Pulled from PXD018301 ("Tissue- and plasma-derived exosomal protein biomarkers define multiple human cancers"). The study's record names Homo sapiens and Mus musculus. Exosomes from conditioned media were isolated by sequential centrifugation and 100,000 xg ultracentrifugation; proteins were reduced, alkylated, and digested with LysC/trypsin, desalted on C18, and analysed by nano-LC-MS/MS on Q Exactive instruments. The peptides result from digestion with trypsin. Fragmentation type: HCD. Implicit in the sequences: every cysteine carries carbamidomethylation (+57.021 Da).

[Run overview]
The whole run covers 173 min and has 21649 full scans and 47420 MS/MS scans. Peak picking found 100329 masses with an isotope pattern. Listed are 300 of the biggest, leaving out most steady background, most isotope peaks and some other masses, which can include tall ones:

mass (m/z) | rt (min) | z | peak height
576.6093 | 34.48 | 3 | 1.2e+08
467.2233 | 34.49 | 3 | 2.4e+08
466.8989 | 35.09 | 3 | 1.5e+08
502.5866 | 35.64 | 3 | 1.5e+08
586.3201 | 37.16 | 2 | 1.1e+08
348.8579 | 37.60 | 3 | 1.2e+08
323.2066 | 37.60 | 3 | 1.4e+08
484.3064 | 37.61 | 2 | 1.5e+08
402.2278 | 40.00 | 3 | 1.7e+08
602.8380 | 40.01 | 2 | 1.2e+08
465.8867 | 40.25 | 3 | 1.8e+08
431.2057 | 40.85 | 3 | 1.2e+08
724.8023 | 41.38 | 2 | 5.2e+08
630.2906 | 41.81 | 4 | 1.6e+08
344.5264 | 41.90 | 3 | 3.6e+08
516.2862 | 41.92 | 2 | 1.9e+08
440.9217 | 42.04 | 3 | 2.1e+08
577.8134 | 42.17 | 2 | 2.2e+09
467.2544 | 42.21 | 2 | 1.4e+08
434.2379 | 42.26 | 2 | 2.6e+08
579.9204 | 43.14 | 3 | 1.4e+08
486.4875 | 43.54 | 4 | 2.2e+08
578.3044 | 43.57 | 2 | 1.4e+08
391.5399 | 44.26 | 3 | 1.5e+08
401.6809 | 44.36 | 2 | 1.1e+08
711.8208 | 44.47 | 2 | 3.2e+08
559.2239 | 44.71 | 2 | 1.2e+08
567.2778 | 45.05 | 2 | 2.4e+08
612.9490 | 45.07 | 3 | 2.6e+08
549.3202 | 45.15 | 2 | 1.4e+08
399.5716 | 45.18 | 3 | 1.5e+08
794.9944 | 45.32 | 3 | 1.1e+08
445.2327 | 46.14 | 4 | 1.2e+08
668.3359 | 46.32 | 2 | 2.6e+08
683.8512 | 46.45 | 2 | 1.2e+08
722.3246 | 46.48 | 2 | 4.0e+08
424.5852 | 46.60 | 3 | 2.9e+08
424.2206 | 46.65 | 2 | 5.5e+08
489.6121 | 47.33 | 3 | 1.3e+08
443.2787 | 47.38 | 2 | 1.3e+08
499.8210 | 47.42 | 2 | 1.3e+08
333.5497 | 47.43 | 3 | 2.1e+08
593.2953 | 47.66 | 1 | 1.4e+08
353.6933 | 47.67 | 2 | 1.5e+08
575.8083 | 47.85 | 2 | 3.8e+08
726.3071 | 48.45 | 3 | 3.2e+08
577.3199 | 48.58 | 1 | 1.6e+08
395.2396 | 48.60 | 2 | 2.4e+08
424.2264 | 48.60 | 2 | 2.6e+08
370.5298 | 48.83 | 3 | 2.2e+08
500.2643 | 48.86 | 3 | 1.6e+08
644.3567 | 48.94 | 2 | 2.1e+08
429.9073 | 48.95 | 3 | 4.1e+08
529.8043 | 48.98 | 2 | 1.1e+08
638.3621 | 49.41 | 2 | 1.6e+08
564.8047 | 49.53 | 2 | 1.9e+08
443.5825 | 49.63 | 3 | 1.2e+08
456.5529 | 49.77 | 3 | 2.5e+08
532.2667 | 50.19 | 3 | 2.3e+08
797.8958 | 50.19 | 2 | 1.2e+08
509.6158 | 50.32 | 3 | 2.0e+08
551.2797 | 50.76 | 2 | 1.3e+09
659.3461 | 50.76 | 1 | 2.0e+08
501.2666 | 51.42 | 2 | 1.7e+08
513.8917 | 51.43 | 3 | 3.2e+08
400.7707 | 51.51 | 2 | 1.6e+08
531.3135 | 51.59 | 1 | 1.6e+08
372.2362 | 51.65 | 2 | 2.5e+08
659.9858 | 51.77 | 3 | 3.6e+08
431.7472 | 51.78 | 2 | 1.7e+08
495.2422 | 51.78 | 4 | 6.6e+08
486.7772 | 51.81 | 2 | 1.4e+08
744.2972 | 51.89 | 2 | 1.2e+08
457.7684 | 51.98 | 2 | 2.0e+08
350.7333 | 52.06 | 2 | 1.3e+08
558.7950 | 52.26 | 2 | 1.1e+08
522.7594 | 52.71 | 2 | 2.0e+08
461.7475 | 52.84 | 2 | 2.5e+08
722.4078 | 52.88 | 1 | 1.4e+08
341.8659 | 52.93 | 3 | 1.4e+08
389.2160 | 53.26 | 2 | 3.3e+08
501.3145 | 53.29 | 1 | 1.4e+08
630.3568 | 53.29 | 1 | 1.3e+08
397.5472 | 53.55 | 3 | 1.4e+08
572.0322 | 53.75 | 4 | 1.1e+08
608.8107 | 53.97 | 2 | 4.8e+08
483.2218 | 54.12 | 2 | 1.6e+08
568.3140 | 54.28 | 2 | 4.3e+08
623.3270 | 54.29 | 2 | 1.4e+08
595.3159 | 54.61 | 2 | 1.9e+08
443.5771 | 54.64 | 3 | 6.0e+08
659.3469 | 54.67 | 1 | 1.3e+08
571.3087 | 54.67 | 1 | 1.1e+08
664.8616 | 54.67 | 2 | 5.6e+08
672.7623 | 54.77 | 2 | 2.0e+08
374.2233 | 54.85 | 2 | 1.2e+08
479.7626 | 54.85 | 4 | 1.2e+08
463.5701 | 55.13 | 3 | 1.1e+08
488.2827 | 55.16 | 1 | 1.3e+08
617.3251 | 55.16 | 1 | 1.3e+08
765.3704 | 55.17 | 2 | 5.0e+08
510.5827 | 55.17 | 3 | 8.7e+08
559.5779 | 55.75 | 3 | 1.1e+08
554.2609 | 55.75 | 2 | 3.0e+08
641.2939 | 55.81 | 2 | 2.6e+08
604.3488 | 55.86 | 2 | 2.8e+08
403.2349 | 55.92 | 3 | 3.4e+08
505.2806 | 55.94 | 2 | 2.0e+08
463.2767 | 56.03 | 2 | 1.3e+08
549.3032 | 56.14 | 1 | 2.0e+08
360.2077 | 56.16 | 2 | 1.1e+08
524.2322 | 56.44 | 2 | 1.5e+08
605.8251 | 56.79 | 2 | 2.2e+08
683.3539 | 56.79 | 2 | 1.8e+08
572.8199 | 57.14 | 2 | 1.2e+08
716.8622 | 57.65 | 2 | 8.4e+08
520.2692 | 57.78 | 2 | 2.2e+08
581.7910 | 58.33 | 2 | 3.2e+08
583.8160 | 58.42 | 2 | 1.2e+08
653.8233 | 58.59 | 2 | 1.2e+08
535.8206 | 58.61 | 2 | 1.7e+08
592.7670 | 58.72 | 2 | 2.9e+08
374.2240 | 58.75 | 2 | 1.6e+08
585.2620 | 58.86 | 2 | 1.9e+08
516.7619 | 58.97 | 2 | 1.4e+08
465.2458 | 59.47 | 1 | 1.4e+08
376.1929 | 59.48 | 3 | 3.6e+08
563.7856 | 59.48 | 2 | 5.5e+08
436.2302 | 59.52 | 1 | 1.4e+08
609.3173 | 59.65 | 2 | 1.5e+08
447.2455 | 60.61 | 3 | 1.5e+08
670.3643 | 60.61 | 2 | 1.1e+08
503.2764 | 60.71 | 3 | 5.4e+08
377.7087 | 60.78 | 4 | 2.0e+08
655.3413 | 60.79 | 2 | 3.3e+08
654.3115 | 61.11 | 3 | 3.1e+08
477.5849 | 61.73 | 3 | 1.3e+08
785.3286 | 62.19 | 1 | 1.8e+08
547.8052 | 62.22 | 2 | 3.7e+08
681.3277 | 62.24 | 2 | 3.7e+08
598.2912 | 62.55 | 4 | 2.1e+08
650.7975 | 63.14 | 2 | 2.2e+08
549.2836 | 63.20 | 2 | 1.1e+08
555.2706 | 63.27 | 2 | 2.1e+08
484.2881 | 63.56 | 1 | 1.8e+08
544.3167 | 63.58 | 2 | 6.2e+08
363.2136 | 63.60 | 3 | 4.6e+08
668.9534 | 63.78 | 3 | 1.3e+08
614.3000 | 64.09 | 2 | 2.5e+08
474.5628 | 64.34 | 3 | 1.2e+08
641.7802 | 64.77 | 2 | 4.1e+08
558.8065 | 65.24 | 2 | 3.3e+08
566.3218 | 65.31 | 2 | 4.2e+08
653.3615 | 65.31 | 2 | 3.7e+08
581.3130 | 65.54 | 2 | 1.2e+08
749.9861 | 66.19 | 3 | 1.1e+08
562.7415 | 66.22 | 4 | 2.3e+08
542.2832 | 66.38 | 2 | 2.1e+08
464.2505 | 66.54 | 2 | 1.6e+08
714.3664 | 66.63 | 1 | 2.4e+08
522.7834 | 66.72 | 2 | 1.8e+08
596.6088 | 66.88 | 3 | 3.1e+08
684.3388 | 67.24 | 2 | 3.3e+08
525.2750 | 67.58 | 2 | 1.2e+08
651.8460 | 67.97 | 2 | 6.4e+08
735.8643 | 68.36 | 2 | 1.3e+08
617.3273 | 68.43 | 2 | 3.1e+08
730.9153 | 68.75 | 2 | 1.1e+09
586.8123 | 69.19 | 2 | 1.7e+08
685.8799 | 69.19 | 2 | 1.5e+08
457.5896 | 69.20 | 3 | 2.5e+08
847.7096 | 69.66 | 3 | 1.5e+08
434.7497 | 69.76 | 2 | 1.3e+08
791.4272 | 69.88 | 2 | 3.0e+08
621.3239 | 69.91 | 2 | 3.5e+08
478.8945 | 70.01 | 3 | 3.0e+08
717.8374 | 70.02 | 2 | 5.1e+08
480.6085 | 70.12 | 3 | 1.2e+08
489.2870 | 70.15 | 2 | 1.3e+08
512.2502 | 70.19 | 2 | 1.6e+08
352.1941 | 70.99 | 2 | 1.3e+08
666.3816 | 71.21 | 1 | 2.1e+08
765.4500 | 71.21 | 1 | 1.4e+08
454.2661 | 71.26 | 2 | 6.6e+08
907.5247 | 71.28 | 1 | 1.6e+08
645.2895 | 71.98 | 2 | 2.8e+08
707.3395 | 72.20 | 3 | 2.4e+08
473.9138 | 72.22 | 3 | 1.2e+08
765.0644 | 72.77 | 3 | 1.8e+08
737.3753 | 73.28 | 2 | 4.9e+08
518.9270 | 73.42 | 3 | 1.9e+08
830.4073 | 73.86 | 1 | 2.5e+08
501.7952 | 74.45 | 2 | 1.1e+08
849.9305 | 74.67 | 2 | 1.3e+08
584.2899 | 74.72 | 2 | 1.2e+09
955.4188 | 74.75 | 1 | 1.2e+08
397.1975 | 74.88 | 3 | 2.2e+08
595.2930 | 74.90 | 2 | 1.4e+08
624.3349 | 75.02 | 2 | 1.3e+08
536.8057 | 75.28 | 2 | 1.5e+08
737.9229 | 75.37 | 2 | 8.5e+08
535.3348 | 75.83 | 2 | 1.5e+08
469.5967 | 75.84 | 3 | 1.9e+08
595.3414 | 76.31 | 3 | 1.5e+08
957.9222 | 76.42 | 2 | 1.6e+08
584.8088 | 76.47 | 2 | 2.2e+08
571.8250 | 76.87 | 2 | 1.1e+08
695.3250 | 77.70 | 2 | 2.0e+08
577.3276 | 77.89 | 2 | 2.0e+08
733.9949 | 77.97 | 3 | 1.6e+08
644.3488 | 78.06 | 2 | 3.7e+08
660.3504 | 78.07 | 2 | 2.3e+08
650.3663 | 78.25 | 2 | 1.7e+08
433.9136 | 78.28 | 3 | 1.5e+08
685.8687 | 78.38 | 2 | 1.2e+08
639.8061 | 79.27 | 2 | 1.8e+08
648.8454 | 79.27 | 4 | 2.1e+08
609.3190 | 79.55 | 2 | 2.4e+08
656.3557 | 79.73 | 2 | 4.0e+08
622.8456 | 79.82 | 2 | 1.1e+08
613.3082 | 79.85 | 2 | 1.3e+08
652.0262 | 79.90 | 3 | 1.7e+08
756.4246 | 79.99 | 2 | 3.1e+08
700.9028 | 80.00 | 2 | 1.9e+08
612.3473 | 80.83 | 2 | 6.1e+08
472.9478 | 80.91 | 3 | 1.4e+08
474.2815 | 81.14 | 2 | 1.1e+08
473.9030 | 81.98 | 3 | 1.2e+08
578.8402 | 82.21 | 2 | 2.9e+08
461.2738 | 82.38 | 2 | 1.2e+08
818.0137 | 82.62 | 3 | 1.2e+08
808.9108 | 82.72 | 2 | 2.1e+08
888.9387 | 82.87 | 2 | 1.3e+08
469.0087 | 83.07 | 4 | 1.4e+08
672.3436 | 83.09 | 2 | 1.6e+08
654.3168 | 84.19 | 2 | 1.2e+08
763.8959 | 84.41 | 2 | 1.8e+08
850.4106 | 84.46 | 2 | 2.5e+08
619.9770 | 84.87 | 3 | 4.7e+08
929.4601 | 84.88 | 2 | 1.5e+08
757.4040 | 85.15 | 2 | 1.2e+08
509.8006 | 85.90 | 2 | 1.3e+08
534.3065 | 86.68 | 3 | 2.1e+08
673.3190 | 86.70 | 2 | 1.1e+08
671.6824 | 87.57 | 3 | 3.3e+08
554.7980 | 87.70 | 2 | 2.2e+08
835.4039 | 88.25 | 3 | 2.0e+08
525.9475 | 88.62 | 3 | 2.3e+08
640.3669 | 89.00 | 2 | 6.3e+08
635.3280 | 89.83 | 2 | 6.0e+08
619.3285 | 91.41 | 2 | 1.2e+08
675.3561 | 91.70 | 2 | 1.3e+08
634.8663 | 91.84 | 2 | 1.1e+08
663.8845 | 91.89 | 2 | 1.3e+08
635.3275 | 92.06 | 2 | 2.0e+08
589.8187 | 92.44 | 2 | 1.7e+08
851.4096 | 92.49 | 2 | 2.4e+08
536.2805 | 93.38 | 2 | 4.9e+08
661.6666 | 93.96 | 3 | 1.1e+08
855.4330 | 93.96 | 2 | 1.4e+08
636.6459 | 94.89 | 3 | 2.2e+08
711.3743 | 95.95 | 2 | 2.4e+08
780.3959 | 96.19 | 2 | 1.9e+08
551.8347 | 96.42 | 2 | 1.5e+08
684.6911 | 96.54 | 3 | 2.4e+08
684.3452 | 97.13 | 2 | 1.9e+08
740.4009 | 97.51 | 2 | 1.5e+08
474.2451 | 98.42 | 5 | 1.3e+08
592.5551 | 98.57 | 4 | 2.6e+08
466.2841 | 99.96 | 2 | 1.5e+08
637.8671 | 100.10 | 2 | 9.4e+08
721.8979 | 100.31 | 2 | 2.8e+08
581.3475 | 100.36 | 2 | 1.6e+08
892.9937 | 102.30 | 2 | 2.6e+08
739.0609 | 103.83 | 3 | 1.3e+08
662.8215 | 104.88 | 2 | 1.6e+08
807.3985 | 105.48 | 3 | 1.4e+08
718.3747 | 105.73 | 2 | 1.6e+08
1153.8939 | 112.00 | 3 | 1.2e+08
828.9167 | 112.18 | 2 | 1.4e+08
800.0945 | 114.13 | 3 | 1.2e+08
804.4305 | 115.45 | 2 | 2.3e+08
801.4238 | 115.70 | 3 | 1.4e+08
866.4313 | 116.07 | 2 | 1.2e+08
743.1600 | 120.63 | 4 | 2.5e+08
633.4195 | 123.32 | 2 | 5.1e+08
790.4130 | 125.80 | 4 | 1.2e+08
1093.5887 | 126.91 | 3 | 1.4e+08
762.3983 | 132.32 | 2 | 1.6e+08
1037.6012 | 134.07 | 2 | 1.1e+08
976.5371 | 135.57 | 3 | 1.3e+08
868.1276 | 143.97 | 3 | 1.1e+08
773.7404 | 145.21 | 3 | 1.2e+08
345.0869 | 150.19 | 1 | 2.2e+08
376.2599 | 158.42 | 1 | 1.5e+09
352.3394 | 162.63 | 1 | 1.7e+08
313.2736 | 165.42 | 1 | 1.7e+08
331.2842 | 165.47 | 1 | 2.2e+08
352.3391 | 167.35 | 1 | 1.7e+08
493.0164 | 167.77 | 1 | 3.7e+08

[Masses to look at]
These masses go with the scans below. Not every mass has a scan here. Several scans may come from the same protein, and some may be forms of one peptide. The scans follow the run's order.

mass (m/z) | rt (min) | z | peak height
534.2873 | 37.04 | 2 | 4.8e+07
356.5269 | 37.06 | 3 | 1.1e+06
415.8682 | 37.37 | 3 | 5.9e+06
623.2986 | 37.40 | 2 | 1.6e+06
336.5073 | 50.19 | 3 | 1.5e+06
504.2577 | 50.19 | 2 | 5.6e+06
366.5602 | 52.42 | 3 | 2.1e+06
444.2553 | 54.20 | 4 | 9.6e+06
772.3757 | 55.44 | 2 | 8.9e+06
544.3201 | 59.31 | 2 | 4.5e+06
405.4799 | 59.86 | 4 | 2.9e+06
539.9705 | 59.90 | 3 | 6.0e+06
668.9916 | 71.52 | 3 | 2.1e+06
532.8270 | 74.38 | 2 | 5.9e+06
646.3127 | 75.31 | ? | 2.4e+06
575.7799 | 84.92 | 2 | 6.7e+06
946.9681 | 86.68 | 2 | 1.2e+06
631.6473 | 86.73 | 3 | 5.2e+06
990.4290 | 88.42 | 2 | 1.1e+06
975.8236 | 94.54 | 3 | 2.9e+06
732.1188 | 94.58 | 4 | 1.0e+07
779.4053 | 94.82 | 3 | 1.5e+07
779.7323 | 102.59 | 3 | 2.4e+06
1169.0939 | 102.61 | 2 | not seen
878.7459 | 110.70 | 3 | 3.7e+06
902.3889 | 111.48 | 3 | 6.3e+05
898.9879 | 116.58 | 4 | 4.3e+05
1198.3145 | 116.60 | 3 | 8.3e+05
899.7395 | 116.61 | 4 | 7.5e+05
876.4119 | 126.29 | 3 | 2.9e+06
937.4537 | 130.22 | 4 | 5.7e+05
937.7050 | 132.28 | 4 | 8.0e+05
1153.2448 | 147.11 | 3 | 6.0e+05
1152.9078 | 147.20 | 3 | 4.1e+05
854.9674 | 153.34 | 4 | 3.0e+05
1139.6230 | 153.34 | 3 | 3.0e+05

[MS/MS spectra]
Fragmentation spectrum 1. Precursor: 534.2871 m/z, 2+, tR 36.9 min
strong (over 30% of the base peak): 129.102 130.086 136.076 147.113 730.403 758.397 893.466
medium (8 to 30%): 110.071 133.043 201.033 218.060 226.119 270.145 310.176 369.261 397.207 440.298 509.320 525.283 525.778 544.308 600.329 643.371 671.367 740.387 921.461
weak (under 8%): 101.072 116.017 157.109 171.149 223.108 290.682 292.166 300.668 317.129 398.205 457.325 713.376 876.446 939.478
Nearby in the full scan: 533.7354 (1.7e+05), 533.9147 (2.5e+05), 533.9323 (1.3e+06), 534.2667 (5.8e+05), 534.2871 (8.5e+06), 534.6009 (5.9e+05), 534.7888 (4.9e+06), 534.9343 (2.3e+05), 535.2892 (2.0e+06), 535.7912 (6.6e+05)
Ranked matches:
1. RIVACASYK: 99%
Marked peaks:
y1-H2O+	129.102
y1-NH3+	130.086
Imm-C(cam)	133.043
Imm-Y	136.076
y1+	147.113
y2-H2O+	292.166
b5++	300.668
y2+	310.176
b3+	369.261
y3+	397.207
b4+	440.298
precursor-H2O++	525.283
precursor-NH3++	525.778
b5+	600.329
a6+	643.371
b6+	671.367
a7+	730.403
b7-H2O+	740.387
b7+	758.397
a8+	893.466
b8+	921.461

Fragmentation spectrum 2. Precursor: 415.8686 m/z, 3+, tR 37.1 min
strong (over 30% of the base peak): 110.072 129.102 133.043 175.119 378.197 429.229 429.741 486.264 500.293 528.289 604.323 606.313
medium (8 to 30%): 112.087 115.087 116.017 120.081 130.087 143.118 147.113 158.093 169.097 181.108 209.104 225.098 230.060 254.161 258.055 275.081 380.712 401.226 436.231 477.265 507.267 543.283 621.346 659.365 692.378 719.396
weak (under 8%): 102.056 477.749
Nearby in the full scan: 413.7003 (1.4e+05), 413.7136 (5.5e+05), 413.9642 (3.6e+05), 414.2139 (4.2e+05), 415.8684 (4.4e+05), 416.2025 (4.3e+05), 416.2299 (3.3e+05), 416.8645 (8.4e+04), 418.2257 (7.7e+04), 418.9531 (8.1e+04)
Ranked matches:
1. CNNPRPAFGGR: 99%
Marked peaks:
Imm-R-NH3	112.087
Imm-F	120.081
a1+	133.043
y1-NH3+	158.093
y1+	175.119
b2-NH3+	258.055
b2+	275.081
y7++	380.712
y4+	436.231
y9-NH3++	477.749
y9++	486.264
y5+	507.267
y10++	543.283
y6+	604.323

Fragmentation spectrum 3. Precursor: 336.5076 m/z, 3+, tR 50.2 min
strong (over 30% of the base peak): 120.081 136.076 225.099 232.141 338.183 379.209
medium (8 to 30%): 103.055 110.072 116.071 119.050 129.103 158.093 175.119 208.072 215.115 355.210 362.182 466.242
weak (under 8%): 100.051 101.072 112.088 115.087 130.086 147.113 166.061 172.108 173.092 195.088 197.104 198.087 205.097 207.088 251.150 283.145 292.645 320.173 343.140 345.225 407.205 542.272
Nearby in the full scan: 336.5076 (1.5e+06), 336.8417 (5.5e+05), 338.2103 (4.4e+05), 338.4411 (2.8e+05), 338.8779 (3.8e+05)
Ranked matches:
1. SHLQYFGR: 99%
Marked peaks:
Imm-Q	101.072
Imm-H	110.072
Imm-R-NH3	112.088
Imm-F	120.081
Imm-Y	136.076
y1-NH3+	158.093
y1+	175.119
a2+	197.104
int FG	205.097
b2-H2O+	207.088
y2-NH3+	215.115
b2+	225.099
y2+	232.141
int HL	251.150
b3-H2O+	320.173
b3+	338.183
y3-NH3+	362.182
y3+	379.209
b4+	466.242
y4+	542.272

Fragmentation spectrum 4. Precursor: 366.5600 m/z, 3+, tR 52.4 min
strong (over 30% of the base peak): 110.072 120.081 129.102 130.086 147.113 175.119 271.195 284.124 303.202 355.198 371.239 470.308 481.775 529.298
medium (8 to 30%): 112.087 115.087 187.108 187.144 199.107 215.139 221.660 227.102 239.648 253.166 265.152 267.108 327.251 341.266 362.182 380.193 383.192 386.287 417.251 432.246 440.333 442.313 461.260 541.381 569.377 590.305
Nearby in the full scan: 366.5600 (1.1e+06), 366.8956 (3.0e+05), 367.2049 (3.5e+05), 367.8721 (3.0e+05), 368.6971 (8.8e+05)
Ranked matches:
1. TLRVVPEGVK: 99%
Marked peaks:
Imm-R-NH3	112.087
y1-H2O+	129.102
y1-NH3+	130.086
y1+	147.113
a2+	187.144
b2+	215.139
y5++	265.152
int PEG	284.124
y3+	303.202
b3+	371.239
int VPEG	383.192
y4+	432.246
a4+	442.313
b4+	470.308
y5+	529.298
a5+	541.381
b5+	569.377

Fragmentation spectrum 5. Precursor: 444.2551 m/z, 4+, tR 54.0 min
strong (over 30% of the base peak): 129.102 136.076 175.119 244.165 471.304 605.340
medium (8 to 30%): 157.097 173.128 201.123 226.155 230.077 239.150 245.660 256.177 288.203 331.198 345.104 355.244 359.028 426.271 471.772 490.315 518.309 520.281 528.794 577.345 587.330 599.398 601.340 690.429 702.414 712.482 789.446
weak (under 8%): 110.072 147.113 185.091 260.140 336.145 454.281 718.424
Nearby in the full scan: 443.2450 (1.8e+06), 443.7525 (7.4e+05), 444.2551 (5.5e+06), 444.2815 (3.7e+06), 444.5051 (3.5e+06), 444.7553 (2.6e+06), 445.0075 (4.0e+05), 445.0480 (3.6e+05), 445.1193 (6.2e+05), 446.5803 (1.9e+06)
Ranked matches:
1. VRVYSLNDDLKPAKR: 99%
Marked peaks:
Imm-Y	136.076
int SL-CO	173.128
y1+	175.119
int SL	201.123
int KP	226.155
int ND	230.077
b2-NH3+	239.150
b2+	256.177
int NDD	345.104
b3+	355.244
y4-NH3+	454.281
y4+	471.304
y8++	471.772
a4+	490.315
b4+	518.309
y9-NH3++	520.281
y9++	528.794
a5+	577.345
b5-H2O+	587.330
y5+	599.398
b5+	605.340
a6+	690.429
y6+	712.482
b6+	718.424

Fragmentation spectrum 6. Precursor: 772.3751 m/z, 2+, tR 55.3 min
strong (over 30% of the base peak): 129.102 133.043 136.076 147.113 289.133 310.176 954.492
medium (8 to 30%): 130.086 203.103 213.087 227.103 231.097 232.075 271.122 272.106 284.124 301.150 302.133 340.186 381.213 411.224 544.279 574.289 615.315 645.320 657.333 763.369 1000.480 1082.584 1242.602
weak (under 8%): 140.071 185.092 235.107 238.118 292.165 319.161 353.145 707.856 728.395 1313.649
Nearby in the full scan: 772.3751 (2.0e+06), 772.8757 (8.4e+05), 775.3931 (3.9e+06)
Ranked matches:
1. Q[Deamidated]TACKPEIAYAYK: 99%
Marked peaks:
y1-H2O+	129.102
y1-NH3+	130.086
Imm-C(cam)	133.043
Imm-Y	136.076
y1+	147.113
a2+	203.103
b2-H2O+	213.087
int PE	227.103
b2+	231.097
int AC	232.075
int AY	235.107
b3-H2O+	284.124
int CK	289.133
y2-H2O+	292.165
b3+	302.133
y2+	310.176
int PEI	340.186
y3+	381.213
int PEIA	411.224
y4+	544.279
int PEIAY	574.289
y5+	615.315
int PEIAYA	645.320
y11++	657.333
y12++	707.856
y6+	728.395
precursor-H2O++	763.369
y8+	954.492
b9+	1000.480
y9+	1082.584
y10+	1242.602
y11+	1313.649

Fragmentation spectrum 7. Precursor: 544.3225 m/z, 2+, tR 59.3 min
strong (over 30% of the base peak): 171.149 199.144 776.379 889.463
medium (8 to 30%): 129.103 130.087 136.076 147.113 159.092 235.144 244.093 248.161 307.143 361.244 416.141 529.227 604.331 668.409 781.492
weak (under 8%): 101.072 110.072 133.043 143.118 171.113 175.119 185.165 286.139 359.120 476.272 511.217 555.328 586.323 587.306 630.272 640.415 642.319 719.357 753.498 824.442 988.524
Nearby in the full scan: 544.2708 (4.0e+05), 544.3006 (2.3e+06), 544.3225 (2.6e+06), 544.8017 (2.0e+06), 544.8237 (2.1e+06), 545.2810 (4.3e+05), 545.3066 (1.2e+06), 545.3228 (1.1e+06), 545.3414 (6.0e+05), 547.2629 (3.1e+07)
Ranked matches:
1. GIREVILCK: 80%
Marked peaks:
y1-H2O+	129.103
y1-NH3+	130.087
Imm-C(cam)	133.043
a2+	143.118
y1+	147.113
b2+	171.113
y2+	307.143
b5+	555.328
a6+	640.415
b6+	668.409
a7+	753.498
b7+	781.492

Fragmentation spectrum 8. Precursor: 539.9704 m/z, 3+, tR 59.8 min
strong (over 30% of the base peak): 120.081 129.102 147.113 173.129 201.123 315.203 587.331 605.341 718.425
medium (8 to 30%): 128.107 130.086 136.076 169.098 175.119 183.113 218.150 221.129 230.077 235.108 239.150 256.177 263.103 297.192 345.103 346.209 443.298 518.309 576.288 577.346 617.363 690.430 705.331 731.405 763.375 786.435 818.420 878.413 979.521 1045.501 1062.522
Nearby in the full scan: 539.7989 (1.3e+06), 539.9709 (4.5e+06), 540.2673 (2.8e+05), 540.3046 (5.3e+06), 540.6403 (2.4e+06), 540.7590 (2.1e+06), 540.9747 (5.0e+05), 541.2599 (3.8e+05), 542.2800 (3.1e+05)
Relative to scan 5, this peptide measures about 156.10 Da lighter. Shared peaks include scan 5's b2+, b4+, b5+ and b6+. Shifted by that mass: scan 5's y4+ to 315.203 (y3+ here), y5+ to 443.298 (y4+ here).
Ranked matches:
1. VRVYSLNDDLKPAK: 99%
Marked peaks:
b2-NH3++	120.081
y1-H2O+	129.102
y1-NH3+	130.086
Imm-Y	136.076
y1+	147.113
int PA	169.098
y2-NH3+	201.123
y2+	218.150
int ND	230.077
b2-NH3+	239.150
b2+	256.177
y3-H2O+	297.192
y3+	315.203
int NDD	345.103
y4+	443.298
b4+	518.309
a5+	577.346
b5-H2O+	587.331
b5+	605.341
a6+	690.430
b6+	718.425
y7+	786.435
b9-NH3+	1045.501
b9+	1062.522

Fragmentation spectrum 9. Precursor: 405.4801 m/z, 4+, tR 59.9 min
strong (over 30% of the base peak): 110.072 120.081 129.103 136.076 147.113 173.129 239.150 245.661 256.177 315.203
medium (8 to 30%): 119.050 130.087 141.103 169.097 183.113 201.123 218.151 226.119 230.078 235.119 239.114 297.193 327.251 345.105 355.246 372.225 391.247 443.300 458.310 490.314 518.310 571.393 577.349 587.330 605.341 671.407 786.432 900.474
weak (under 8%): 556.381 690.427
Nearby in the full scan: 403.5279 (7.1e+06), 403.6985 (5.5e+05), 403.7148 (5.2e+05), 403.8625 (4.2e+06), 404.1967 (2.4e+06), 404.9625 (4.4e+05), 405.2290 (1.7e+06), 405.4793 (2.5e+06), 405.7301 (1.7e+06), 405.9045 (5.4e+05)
Ranked matches:
1. VRVYSLNDDLKPAK isolated at M+1: 99%
Marked peaks:
b2-NH3++	120.081
y1-H2O+	129.103
y1-NH3+	130.087
Imm-Y	136.076
int PA-CO	141.103
y1+	147.113
int PA	169.097
y2-NH3+	201.123
y2+	218.151
int ND	230.078
b2-NH3+	239.150
b2+	256.177
y3-H2O+	297.193
y3+	315.203
a3+	327.251
int NDD	345.105
b3+	355.246
y4+	443.300
a4+	490.314
b4+	518.310
y5+	556.381
a5+	577.349
b5-H2O+	587.330
b5+	605.341
y6+	671.407
y7+	786.432
y8+	900.474

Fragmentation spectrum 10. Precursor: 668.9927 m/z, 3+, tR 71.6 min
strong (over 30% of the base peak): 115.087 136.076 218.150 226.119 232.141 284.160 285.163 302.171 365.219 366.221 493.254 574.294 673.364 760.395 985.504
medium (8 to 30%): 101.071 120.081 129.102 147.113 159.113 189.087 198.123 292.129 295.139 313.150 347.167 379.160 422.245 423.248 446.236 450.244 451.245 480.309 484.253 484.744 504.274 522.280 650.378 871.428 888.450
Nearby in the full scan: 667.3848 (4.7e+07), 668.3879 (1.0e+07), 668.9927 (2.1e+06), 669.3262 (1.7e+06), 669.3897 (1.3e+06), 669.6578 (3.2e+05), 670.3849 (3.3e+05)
Ranked matches:
1. VSYQLADGGEPQSVQVDGR: 90%
Marked peaks:
Imm-Q	101.071
Imm-Y	136.076
a2+	159.113
int PQ-CO	198.123
int PQ	226.119
y2+	232.141
int YQ	292.129
int PQS-H2O	295.139
int PQS	313.150
y3+	347.167
int SYQ	379.160
y4+	446.236
y9-H2O++	484.253
y9-NH3++	484.744
y9++	493.254
y5+	574.294
y6+	673.364
y7+	760.395
y8-NH3+	871.428
y8+	888.450
y9+	985.504

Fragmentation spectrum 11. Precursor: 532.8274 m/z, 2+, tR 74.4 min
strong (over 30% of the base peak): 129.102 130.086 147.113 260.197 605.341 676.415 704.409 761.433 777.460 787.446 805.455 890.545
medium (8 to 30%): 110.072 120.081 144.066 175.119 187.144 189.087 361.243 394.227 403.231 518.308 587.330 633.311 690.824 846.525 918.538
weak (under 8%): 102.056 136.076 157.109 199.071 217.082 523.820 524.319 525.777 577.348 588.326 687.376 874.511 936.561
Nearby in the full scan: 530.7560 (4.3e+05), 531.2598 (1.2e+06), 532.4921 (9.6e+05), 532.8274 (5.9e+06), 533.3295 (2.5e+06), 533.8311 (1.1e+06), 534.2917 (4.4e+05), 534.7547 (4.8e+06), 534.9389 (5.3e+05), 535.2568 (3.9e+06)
Ranked matches:
1. RLTFSVTLK: 99%
Marked peaks:
Imm-F	120.081
y1-H2O+	129.102
y1-NH3+	130.086
y1+	147.113
y2+	260.197
y3+	361.243
b7-H2O++	394.227
b7++	403.231
b4+	518.308
precursor-H2O++	523.820
a5+	577.348
b5-H2O+	587.330
b5+	605.341
a6+	676.415
b6-NH3+	687.376
b6+	704.409
a7+	777.460
b7-H2O+	787.446
b7+	805.455
a8+	890.545
b8+	918.538

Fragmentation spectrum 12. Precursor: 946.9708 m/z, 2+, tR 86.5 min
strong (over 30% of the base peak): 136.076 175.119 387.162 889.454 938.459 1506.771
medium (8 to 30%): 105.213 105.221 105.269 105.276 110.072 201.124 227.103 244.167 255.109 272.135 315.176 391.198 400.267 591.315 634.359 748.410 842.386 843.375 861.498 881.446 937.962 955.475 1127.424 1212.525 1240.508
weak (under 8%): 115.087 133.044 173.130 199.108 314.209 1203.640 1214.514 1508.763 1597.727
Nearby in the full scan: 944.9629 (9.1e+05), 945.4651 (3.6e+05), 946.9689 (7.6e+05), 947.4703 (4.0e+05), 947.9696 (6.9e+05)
Ranked matches:
1. DRDPNNLLISCAVSYR: 90%
Marked peaks:
Imm-C(cam)	133.044
Imm-Y	136.076
int IS-CO	173.130
y1+	175.119
int IS	201.124
b2-NH3+	255.109
b2+	272.135
int LIS	314.209
b3+	387.162
y10++	591.315
y7+	842.386
y15++	889.454
precursor-H2O++	937.962
b8+	938.459
y8+	955.475
y13+	1506.771

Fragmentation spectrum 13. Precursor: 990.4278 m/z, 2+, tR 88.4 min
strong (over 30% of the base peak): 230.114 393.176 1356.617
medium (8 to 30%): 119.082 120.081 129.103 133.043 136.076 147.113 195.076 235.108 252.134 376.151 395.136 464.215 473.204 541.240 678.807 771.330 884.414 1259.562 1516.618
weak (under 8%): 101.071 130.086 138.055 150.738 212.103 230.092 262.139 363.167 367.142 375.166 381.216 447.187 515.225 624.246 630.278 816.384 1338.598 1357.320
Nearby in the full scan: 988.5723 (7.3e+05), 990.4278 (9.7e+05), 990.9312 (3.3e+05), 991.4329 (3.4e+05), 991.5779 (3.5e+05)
Ranked matches:
1. TQYACPP[Oxidation]FDLTECSFK: 70%
Marked peaks:
Imm-Q	101.071
Imm-F	120.081
y1-H2O+	129.103
y1-NH3+	130.086
Imm-C(cam)	133.043
Imm-Y	136.076
y1+	147.113
b2-H2O+	212.103
b2+	230.114
int YA	235.108
int QYA	363.167
b3-H2O+	375.166
b3-NH3+	376.151
y3+	381.216
b3+	393.176
int YAC	395.136
b4-NH3+	447.187
b4+	464.215
int PP[Oxidation]FD	473.204
y4+	541.240
b5+	624.246
y10++	630.278
y11++	678.807
y6+	771.330
y7+	884.414
y10+	1259.562
y11-H2O+	1338.598
y11+	1356.617
y12+	1516.618

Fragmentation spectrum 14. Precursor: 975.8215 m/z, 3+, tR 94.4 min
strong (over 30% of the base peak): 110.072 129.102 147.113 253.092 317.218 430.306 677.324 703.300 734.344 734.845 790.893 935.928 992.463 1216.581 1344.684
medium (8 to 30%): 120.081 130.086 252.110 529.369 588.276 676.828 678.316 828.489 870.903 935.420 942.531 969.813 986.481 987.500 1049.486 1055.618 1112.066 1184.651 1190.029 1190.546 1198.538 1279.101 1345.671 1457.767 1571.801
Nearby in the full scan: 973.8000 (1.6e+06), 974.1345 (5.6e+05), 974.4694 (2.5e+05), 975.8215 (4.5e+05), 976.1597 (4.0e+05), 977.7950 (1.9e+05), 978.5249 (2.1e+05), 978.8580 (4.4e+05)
Ranked matches:
1. DSSAARN[Deamidated]GLLTEHNICEINGQNVIGLK isolated at M+1: 90%
Marked peaks:
Imm-H	110.072
y1-H2O+	129.102
y1-NH3+	130.086
y1+	147.113
int HN	252.110
y3+	317.218
y4+	430.306
y5+	529.369
b6+	588.276
b13++	677.324
b7+	703.300
b14++	734.344
b14++ isotope	734.845
b15++	790.893
y8+	828.489
b16++	870.903
b17++	935.420
b17++ isotope	935.928
y9+	942.531
precursor-NH3+++	969.813
b10+	986.481
y10+	1055.618
y11+	1184.651
b22-NH3++	1190.029
b22++	1198.538
b12+	1216.581
y12+	1344.684
y13+	1457.767
y14+	1571.801

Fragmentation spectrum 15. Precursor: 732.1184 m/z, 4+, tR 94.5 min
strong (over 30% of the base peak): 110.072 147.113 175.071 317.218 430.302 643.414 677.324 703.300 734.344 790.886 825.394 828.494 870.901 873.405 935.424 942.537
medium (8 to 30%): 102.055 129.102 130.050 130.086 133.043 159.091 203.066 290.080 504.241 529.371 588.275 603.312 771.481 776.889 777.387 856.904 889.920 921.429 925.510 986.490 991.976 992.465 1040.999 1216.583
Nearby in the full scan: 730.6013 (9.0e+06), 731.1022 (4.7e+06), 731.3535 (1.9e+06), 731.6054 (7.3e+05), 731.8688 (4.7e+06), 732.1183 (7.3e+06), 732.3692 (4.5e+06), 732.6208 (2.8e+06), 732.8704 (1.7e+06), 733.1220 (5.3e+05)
Ranked matches:
1. DSSAARN[Deamidated]GLLTEHNICEINGQNVIGLK isolated at M+1: 90%
Marked peaks:
Imm-E	102.055
Imm-H	110.072
y1-H2O+	129.102
y1-NH3+	130.086
Imm-C(cam)	133.043
y1+	147.113
a2+	175.071
b2+	203.066
int CE	290.080
y3+	317.218
y4+	430.302
y5+	529.371
b6+	588.275
y6+	643.414
b13++	677.324
b7+	703.300
b14++	734.344
b15++	790.886
y8+	828.494
b16++	870.901
b9+	873.405
y9-NH3+	925.510
b17++	935.424
y9+	942.537
b10+	986.490
b12+	1216.583

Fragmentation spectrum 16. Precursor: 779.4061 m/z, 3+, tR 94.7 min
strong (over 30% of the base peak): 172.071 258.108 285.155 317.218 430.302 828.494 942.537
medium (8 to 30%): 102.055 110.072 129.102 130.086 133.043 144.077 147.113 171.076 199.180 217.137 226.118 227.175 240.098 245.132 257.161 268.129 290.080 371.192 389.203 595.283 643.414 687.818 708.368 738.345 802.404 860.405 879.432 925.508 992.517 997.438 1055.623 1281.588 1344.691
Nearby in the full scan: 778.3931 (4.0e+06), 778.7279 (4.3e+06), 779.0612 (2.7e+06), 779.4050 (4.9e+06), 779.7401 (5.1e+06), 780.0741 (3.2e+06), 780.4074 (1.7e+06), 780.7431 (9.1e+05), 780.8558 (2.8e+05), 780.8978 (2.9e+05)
Ranked matches:
1. NGLLTEHNICEINGQNVIGLK: 99%
Marked peaks:
Imm-E	102.055
Imm-H	110.072
y1-H2O+	129.102
y1-NH3+	130.086
Imm-C(cam)	133.043
a2+	144.077
y1+	147.113
b2+	172.071
int LL-CO	199.180
int LL	227.175
a3+	257.161
b3-NH3+	268.129
b3+	285.155
int CE	290.080
y3+	317.218
y4+	430.302
y6+	643.414
y8+	828.494
b8+	879.432
y9-NH3+	925.508
y9+	942.537
b9+	992.517
y10+	1055.623
b11+	1281.588
y12+	1344.691

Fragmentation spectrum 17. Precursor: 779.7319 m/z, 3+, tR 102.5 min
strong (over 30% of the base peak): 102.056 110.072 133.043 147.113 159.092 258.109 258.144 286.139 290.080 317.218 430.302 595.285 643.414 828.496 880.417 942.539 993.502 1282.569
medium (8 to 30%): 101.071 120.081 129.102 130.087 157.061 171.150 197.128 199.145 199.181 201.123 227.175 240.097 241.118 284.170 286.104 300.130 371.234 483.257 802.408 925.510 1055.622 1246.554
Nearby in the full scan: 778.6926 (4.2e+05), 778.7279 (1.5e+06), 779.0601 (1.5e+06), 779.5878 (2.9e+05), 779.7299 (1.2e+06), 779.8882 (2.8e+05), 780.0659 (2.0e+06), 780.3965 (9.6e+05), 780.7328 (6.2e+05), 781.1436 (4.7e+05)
Compared with scan 16, the neutral mass is about 0.98 Da heavier. Recurring here: scan 16's y1+, y3+, y4+, y6+, y8+, y9+ and y10+. Shifted by that mass: that scan's b3+ to 286.139, b8+ to 880.417, b9+ to 993.502, b11+ to 1282.569.
Ranked matches:
1. N[Deamidated]GLLTEHNICEINGQNVIGLK: 98%
Marked peaks:
Imm-Q	101.071
Imm-E	102.056
Imm-H	110.072
y1-H2O+	129.102
y1-NH3+	130.087
Imm-C(cam)	133.043
y1+	147.113
int LL-CO	199.181
int LL	227.175
a3+	258.144
b3+	286.139
int CE	290.080
int NGQ	300.130
y3+	317.218
y4+	430.302
y6+	643.414
y8+	828.496
b8+	880.417
y9-NH3+	925.510
y9+	942.539
b9+	993.502
y10+	1055.622
b11+	1282.569

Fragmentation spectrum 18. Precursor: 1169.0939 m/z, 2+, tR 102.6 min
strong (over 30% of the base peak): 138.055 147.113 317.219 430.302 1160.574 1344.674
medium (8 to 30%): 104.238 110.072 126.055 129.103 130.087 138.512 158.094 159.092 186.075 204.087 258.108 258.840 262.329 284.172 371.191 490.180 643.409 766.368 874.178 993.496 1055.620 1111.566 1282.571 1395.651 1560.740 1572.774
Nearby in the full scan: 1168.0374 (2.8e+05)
The same neutral mass as scan 17, in a different charge state and at about the same time. The peaks in common include that scan's b9+, b11+, y1+, y3+, y4+, y6+ and y10+.
Ranked matches:
1. N[Deamidated]GLLTEHNICEINGQNVIGLK: 90%
Marked peaks:
Imm-H	110.072
y1-H2O+	129.103
y1-NH3+	130.087
y1+	147.113
y3+	317.219
y4+	430.302
y6+	643.409
b7+	766.368
b9+	993.496
y10+	1055.620
y20++	1111.566
precursor-NH3++	1160.574
b11+	1282.571
y12+	1344.674
b12+	1395.651

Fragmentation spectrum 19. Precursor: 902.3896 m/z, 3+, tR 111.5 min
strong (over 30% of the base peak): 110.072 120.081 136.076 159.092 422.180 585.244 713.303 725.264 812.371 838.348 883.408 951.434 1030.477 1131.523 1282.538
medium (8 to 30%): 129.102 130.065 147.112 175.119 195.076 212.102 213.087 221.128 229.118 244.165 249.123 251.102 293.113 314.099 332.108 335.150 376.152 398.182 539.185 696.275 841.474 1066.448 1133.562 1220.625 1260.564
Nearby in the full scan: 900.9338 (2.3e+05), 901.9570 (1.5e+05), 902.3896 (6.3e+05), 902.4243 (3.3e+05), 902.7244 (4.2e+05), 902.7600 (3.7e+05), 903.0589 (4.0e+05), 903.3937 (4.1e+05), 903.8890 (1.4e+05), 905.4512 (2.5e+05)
Ranked matches:
1. GNDDHWIIDTDYDTFALQYSCR: 99%
Marked peaks:
Imm-H	110.072
Imm-F	120.081
Imm-Y	136.076
Imm-W	159.092
y1+	175.119
int TF-CO	221.128
int ID	229.118
int TF	249.123
int YS	251.102
int DTD-H2O	314.099
int DTD	332.108
y2+	335.150
y3+	422.180
b5+	539.185
y4+	585.244
y5-NH3+	696.275
y5+	713.303
b6+	725.264
b7+	838.348
b8+	951.434
b9+	1066.448
y10+	1260.564
b11+	1282.538

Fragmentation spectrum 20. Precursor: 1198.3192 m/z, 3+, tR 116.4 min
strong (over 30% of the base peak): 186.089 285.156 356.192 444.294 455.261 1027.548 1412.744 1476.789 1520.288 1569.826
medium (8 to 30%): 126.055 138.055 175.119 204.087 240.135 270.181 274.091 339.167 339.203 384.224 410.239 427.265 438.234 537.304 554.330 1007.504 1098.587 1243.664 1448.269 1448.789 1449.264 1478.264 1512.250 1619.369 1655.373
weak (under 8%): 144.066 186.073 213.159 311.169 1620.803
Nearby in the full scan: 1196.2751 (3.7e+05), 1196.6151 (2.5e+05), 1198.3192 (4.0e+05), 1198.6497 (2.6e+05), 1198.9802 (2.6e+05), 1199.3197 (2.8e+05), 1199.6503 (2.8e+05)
Ranked matches:
1. ANVAVVSGAPLQGLVARPSSINYMVAPVTGNDVGIR: 90%
Marked peaks:
y1+	175.119
b2+	186.089
int LV	213.159
int VAV	270.181
b3+	285.156
b4-NH3+	339.167
int PLQ	339.203
b4+	356.192
int NVAV	384.224
int APLQ	410.239
y4-NH3+	427.265
b5-NH3+	438.234
y4+	444.294
b5+	455.261
b6-NH3+	537.304
b6+	554.330
y10+	1027.548
y11+	1098.587
y24++	1243.664
y27++	1412.744
y28++	1448.269
y29++	1476.789
y30++	1520.288
y31++	1569.826
y32++	1619.369

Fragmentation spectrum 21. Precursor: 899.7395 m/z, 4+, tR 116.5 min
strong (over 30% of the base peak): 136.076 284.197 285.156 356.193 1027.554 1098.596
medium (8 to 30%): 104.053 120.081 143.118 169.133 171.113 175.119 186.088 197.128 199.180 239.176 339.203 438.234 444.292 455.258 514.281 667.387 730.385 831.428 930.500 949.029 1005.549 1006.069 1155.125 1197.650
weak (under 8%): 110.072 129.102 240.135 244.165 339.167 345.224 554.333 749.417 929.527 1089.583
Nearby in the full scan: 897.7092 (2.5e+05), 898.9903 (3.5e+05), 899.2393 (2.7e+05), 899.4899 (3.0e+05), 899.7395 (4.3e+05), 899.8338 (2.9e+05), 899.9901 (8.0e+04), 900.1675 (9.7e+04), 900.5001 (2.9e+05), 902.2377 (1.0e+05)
Ranked matches:
1. ANVAVVSGAPLQGLVARPSSINYMVAPVTGNDVGIR isolated at M+3: 85%
Marked peaks:
Imm-M	104.053
Imm-Y	136.076
int VA-CO	143.118
int PV-CO	169.133
int VA	171.113
y1+	175.119
b2+	186.088
int PV	197.128
int LVA	284.197
b3+	285.156
b4-NH3+	339.167
int PLQ	339.203
y3+	345.224
b4+	356.193
b5-NH3+	438.234
y4+	444.292
b5+	455.258
y10++	514.281
b6+	554.333
y7+	730.385
y8+	831.428
y9+	930.500
y10+	1027.554
y11+	1098.596
y12+	1197.650

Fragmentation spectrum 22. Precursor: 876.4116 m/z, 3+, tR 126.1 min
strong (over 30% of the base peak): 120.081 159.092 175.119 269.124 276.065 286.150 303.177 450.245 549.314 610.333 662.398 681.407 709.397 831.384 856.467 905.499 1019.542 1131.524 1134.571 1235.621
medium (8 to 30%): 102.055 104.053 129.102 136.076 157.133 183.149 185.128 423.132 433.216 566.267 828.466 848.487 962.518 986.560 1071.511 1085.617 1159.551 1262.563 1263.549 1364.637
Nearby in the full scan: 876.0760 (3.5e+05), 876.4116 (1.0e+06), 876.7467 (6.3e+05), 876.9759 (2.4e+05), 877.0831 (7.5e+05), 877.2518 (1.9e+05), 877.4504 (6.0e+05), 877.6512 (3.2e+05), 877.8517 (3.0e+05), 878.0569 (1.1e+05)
Ranked matches: unassigned

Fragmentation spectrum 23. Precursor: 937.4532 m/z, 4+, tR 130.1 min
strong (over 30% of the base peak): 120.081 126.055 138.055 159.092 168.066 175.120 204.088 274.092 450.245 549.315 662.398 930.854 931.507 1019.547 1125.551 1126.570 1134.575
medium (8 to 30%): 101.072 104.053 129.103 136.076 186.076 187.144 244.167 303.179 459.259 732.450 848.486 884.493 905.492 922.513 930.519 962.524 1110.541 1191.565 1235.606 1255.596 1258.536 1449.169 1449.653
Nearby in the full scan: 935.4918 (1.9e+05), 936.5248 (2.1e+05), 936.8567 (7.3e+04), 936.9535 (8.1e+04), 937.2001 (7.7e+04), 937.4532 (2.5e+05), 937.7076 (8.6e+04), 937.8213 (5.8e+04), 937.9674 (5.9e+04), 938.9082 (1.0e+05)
Ranked matches:
1. TTTIFLNGNRERPLDVFCDMETDGGGWLVFQR isolated at M+2: 85%
2. TTTIFLN[Deamidated]GNRERPLDVFCDMETDGGGWLVFQR isolated at M+1: 5%
Deamidation and a 13C precursor both add about 1 Da.
Marked peaks for the leading candidate:
Imm-Q	101.072
Imm-M	104.053
Imm-F	120.081
Imm-W	159.092
y1+	175.120
y2+	303.179
y3+	450.245
y4+	549.315
y5+	662.398
y6+	848.486
y7+	905.492
y8+	962.524
y9+	1019.547
b19++	1125.551
y10+	1134.575
y11+	1235.606
b21++	1255.596
b26++	1449.169

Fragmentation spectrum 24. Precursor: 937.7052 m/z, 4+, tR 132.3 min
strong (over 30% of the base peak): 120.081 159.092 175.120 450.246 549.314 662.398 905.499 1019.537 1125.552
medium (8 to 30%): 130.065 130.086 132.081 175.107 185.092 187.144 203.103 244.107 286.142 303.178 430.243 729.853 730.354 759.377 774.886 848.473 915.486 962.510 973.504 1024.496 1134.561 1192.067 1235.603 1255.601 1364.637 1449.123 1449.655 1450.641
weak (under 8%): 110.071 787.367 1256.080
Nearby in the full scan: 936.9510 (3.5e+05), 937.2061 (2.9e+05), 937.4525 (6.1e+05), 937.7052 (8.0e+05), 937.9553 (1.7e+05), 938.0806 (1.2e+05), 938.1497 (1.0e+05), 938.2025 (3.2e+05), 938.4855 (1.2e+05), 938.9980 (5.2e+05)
Ranked matches:
1. TTTIFLNGNRERPLDVFCDMETDGGGWLVFQR isolated at M+3: 85%
Marked peaks:
Imm-F	120.081
Imm-W	159.092
a2+	175.107
y1+	175.120
b2-H2O+	185.092
b2+	203.103
int GW	244.107
b3-H2O+	286.142
y2+	303.178
y3+	450.246
y4+	549.314
y5+	662.398
y6+	848.473
y7+	905.499
b9+	962.510
y9+	1019.537
b19++	1125.552
y10+	1134.561
y11+	1235.603
b21++	1255.601
y12+	1364.637

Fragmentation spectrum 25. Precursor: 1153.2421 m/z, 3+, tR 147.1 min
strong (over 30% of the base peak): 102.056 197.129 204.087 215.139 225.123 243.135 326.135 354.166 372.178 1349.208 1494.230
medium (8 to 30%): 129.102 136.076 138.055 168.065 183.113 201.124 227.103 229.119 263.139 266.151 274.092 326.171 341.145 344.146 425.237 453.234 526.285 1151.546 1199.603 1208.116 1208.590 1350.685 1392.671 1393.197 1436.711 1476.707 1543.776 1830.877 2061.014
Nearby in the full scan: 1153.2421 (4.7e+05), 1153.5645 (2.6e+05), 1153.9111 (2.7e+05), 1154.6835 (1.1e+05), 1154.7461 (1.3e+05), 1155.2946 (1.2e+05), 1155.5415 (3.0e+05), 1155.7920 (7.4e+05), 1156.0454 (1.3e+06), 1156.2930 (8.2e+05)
Ranked matches:
1. EIEVDSSPSVLEILDTAGTEQ[Deamidated]FASMRDLYIK: 40%
Marked peaks:
a1+	102.056
y1-H2O+	129.102
Imm-Y	136.076
int EV-CO	201.124
a2+	215.139
b2-H2O+	225.123
int EV	229.119
b2+	243.135
int EVD-H2O	326.135
int EVD	344.146
b3-H2O+	354.166
b3+	372.178
b4-H2O+	453.234
int PSVLE	526.285
y20++	1151.546
y21-NH3++	1199.603
y21++	1208.116
y25++	1393.197
y26++	1436.711
y27++	1494.230
y28++	1543.776

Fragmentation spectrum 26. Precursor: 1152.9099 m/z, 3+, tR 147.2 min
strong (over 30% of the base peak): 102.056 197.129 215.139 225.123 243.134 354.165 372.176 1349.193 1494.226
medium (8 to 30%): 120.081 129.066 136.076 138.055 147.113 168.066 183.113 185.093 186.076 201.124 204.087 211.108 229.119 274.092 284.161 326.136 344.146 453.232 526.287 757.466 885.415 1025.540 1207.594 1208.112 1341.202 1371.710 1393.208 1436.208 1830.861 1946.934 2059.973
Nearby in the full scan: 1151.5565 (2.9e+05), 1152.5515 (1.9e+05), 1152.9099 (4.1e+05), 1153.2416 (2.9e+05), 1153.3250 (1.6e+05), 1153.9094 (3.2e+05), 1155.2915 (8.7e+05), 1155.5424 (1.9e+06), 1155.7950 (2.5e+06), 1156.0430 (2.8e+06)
Ranked matches:
1. EIEVDSSPSVLEILDTAGTEQFASMRDLYIK: 90%
Marked peaks:
a1+	102.056
Imm-F	120.081
int AG	129.066
Imm-Y	136.076
y1+	147.113
int SP	185.093
int EV-CO	201.124
int EV-H2O	211.108
a2+	215.139
b2-H2O+	225.123
int EV	229.119
b2+	243.134
int PSV	284.161
int EVD-H2O	326.136
int EVD	344.146
b3-H2O+	354.165
b3+	372.176
b4-H2O+	453.232
int PSVLE	526.287
y8+	1025.540
y24++	1349.193
y11+	1371.710

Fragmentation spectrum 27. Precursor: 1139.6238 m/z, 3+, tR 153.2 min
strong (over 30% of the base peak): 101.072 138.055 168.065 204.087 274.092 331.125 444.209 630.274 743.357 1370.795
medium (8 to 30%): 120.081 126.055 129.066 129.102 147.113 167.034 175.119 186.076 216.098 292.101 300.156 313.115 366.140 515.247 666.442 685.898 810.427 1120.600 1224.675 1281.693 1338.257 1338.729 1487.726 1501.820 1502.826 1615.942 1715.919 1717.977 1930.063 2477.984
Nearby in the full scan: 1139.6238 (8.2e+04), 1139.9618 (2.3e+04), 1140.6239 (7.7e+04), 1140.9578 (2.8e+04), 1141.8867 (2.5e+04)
Ranked matches:
1. DSQIADILSTSGTVVTITIMPAFIFEHIIKR: 90%
Marked peaks:
Imm-Q	101.072
Imm-F	120.081
y1+	175.119
int SQ	216.098
int IAD	300.156
b3-H2O+	313.115
b3+	331.125
b4+	444.209
b5+	515.247
b6+	630.274
y5+	666.442
y11++	685.898
b7+	743.357
y11+	1370.795

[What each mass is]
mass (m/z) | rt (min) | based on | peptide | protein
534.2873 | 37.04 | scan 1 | RIVACASYK | C5
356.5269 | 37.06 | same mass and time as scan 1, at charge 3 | RIVACASYK | C5
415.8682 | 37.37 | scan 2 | CNNPRPAFGGR | ADAMTS13
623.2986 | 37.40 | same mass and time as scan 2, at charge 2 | CNNPRPAFGGR | ADAMTS13
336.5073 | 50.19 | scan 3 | SHLQYFGR | ITGA2
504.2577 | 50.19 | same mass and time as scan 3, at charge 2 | SHLQYFGR | ITGA2
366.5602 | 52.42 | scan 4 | TLRVVPEGVK | C5
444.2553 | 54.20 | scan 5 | VRVYSLNDDLKPAKR | C5
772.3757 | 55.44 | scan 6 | Q[Deamidated]TACKPEIAYAYK | C5
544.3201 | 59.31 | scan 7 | GIREVILCK (uncertain) | SDCBP, if the peptide is right
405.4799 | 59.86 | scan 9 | VRVYSLNDDLKPAK isolated at M+1 | C5
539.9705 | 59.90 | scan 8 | VRVYSLNDDLKPAK | C5
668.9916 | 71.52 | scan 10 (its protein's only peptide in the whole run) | VSYQLADGGEPQSVQVDGR | TNXA (rests on one peptide)
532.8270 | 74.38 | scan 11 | RLTFSVTLK | ITGA2
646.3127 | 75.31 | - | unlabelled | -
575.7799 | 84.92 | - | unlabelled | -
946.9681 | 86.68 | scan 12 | DRDPNNLLISCAVSYR | Tnxb
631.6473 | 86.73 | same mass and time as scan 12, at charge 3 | DRDPNNLLISCAVSYR | Tnxb
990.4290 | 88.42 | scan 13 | TQYACPP[Oxidation]FDLTECSFK (uncertain) | IGF2R, if the peptide is right
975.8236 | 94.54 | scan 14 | DSSAARN[Deamidated]GLLTEHNICEINGQNVIGLK isolated at M+1 | SDCBP
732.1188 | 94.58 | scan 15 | DSSAARN[Deamidated]GLLTEHNICEINGQNVIGLK isolated at M+1 | SDCBP
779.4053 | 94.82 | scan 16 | NGLLTEHNICEINGQNVIGLK | SDCBP
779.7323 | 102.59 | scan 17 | N[Deamidated]GLLTEHNICEINGQNVIGLK | SDCBP
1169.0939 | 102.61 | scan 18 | N[Deamidated]GLLTEHNICEINGQNVIGLK | SDCBP
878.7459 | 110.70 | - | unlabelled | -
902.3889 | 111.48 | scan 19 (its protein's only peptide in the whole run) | GNDDHWIIDTDYDTFALQYSCR | Rbp4 (rests on one peptide)
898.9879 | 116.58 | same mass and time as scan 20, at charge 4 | ANVAVVSGAPLQGLVARPSSINYMVAPVTGNDVGIR | a variant or close relative of SDCBP
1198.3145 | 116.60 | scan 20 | ANVAVVSGAPLQGLVARPSSINYMVAPVTGNDVGIR | a variant or close relative of SDCBP
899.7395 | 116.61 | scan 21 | ANVAVVSGAPLQGLVARPSSINYMVAPVTGNDVGIR isolated at M+3 | a variant or close relative of SDCBP
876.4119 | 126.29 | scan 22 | unlabelled | -
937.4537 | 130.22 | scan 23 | TTTIFLNGNRERPLDVFCDMETDGGGWLVFQR isolated at M+2 | Tnxb
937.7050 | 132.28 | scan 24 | TTTIFLNGNRERPLDVFCDMETDGGGWLVFQR isolated at M+3 | Tnxb
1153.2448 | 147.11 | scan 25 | EIEVDSSPSVLEILDTAGTEQ[Deamidated]FASMRDLYIK (only a guess) | RAP2B (or a close relative), if the peptide is right
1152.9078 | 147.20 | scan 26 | EIEVDSSPSVLEILDTAGTEQFASMRDLYIK | RAP2B (or a close relative)
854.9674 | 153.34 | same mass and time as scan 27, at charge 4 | DSQIADILSTSGTVVTITIMPAFIFEHIIKR | SDCBP
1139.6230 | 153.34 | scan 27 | DSQIADILSTSGTVVTITIMPAFIFEHIIKR | SDCBP

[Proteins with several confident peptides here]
- Scans 1, 4, 5, 6, 8 and 9: 5 peptides of Complement C5 (C5, P01031). These scans cover residues 143-157, 926-935, 1401-1409 and 1550-1562 of its 1676 residues.
- Scans 3 and 11: 2 peptides of Integrin alpha-2 (ITGA2, P17301). These scans cover residues 613-620 and 822-830 of its 1181 residues.
- Scans 12, 23 and 24: 2 peptides of Tenascin XB (Tnxb, A0A5F8MPH8, Mus musculus). These scans cover residues 4155-4186 and 4284-4299 of its 4356 residues.
- Scans 14, 15, 16, 17, 18, 20, 21 and 27: 4 peptides of Syntenin-1 (SDCBP, O00560) or of its close relatives. Scan 7 may belong here too.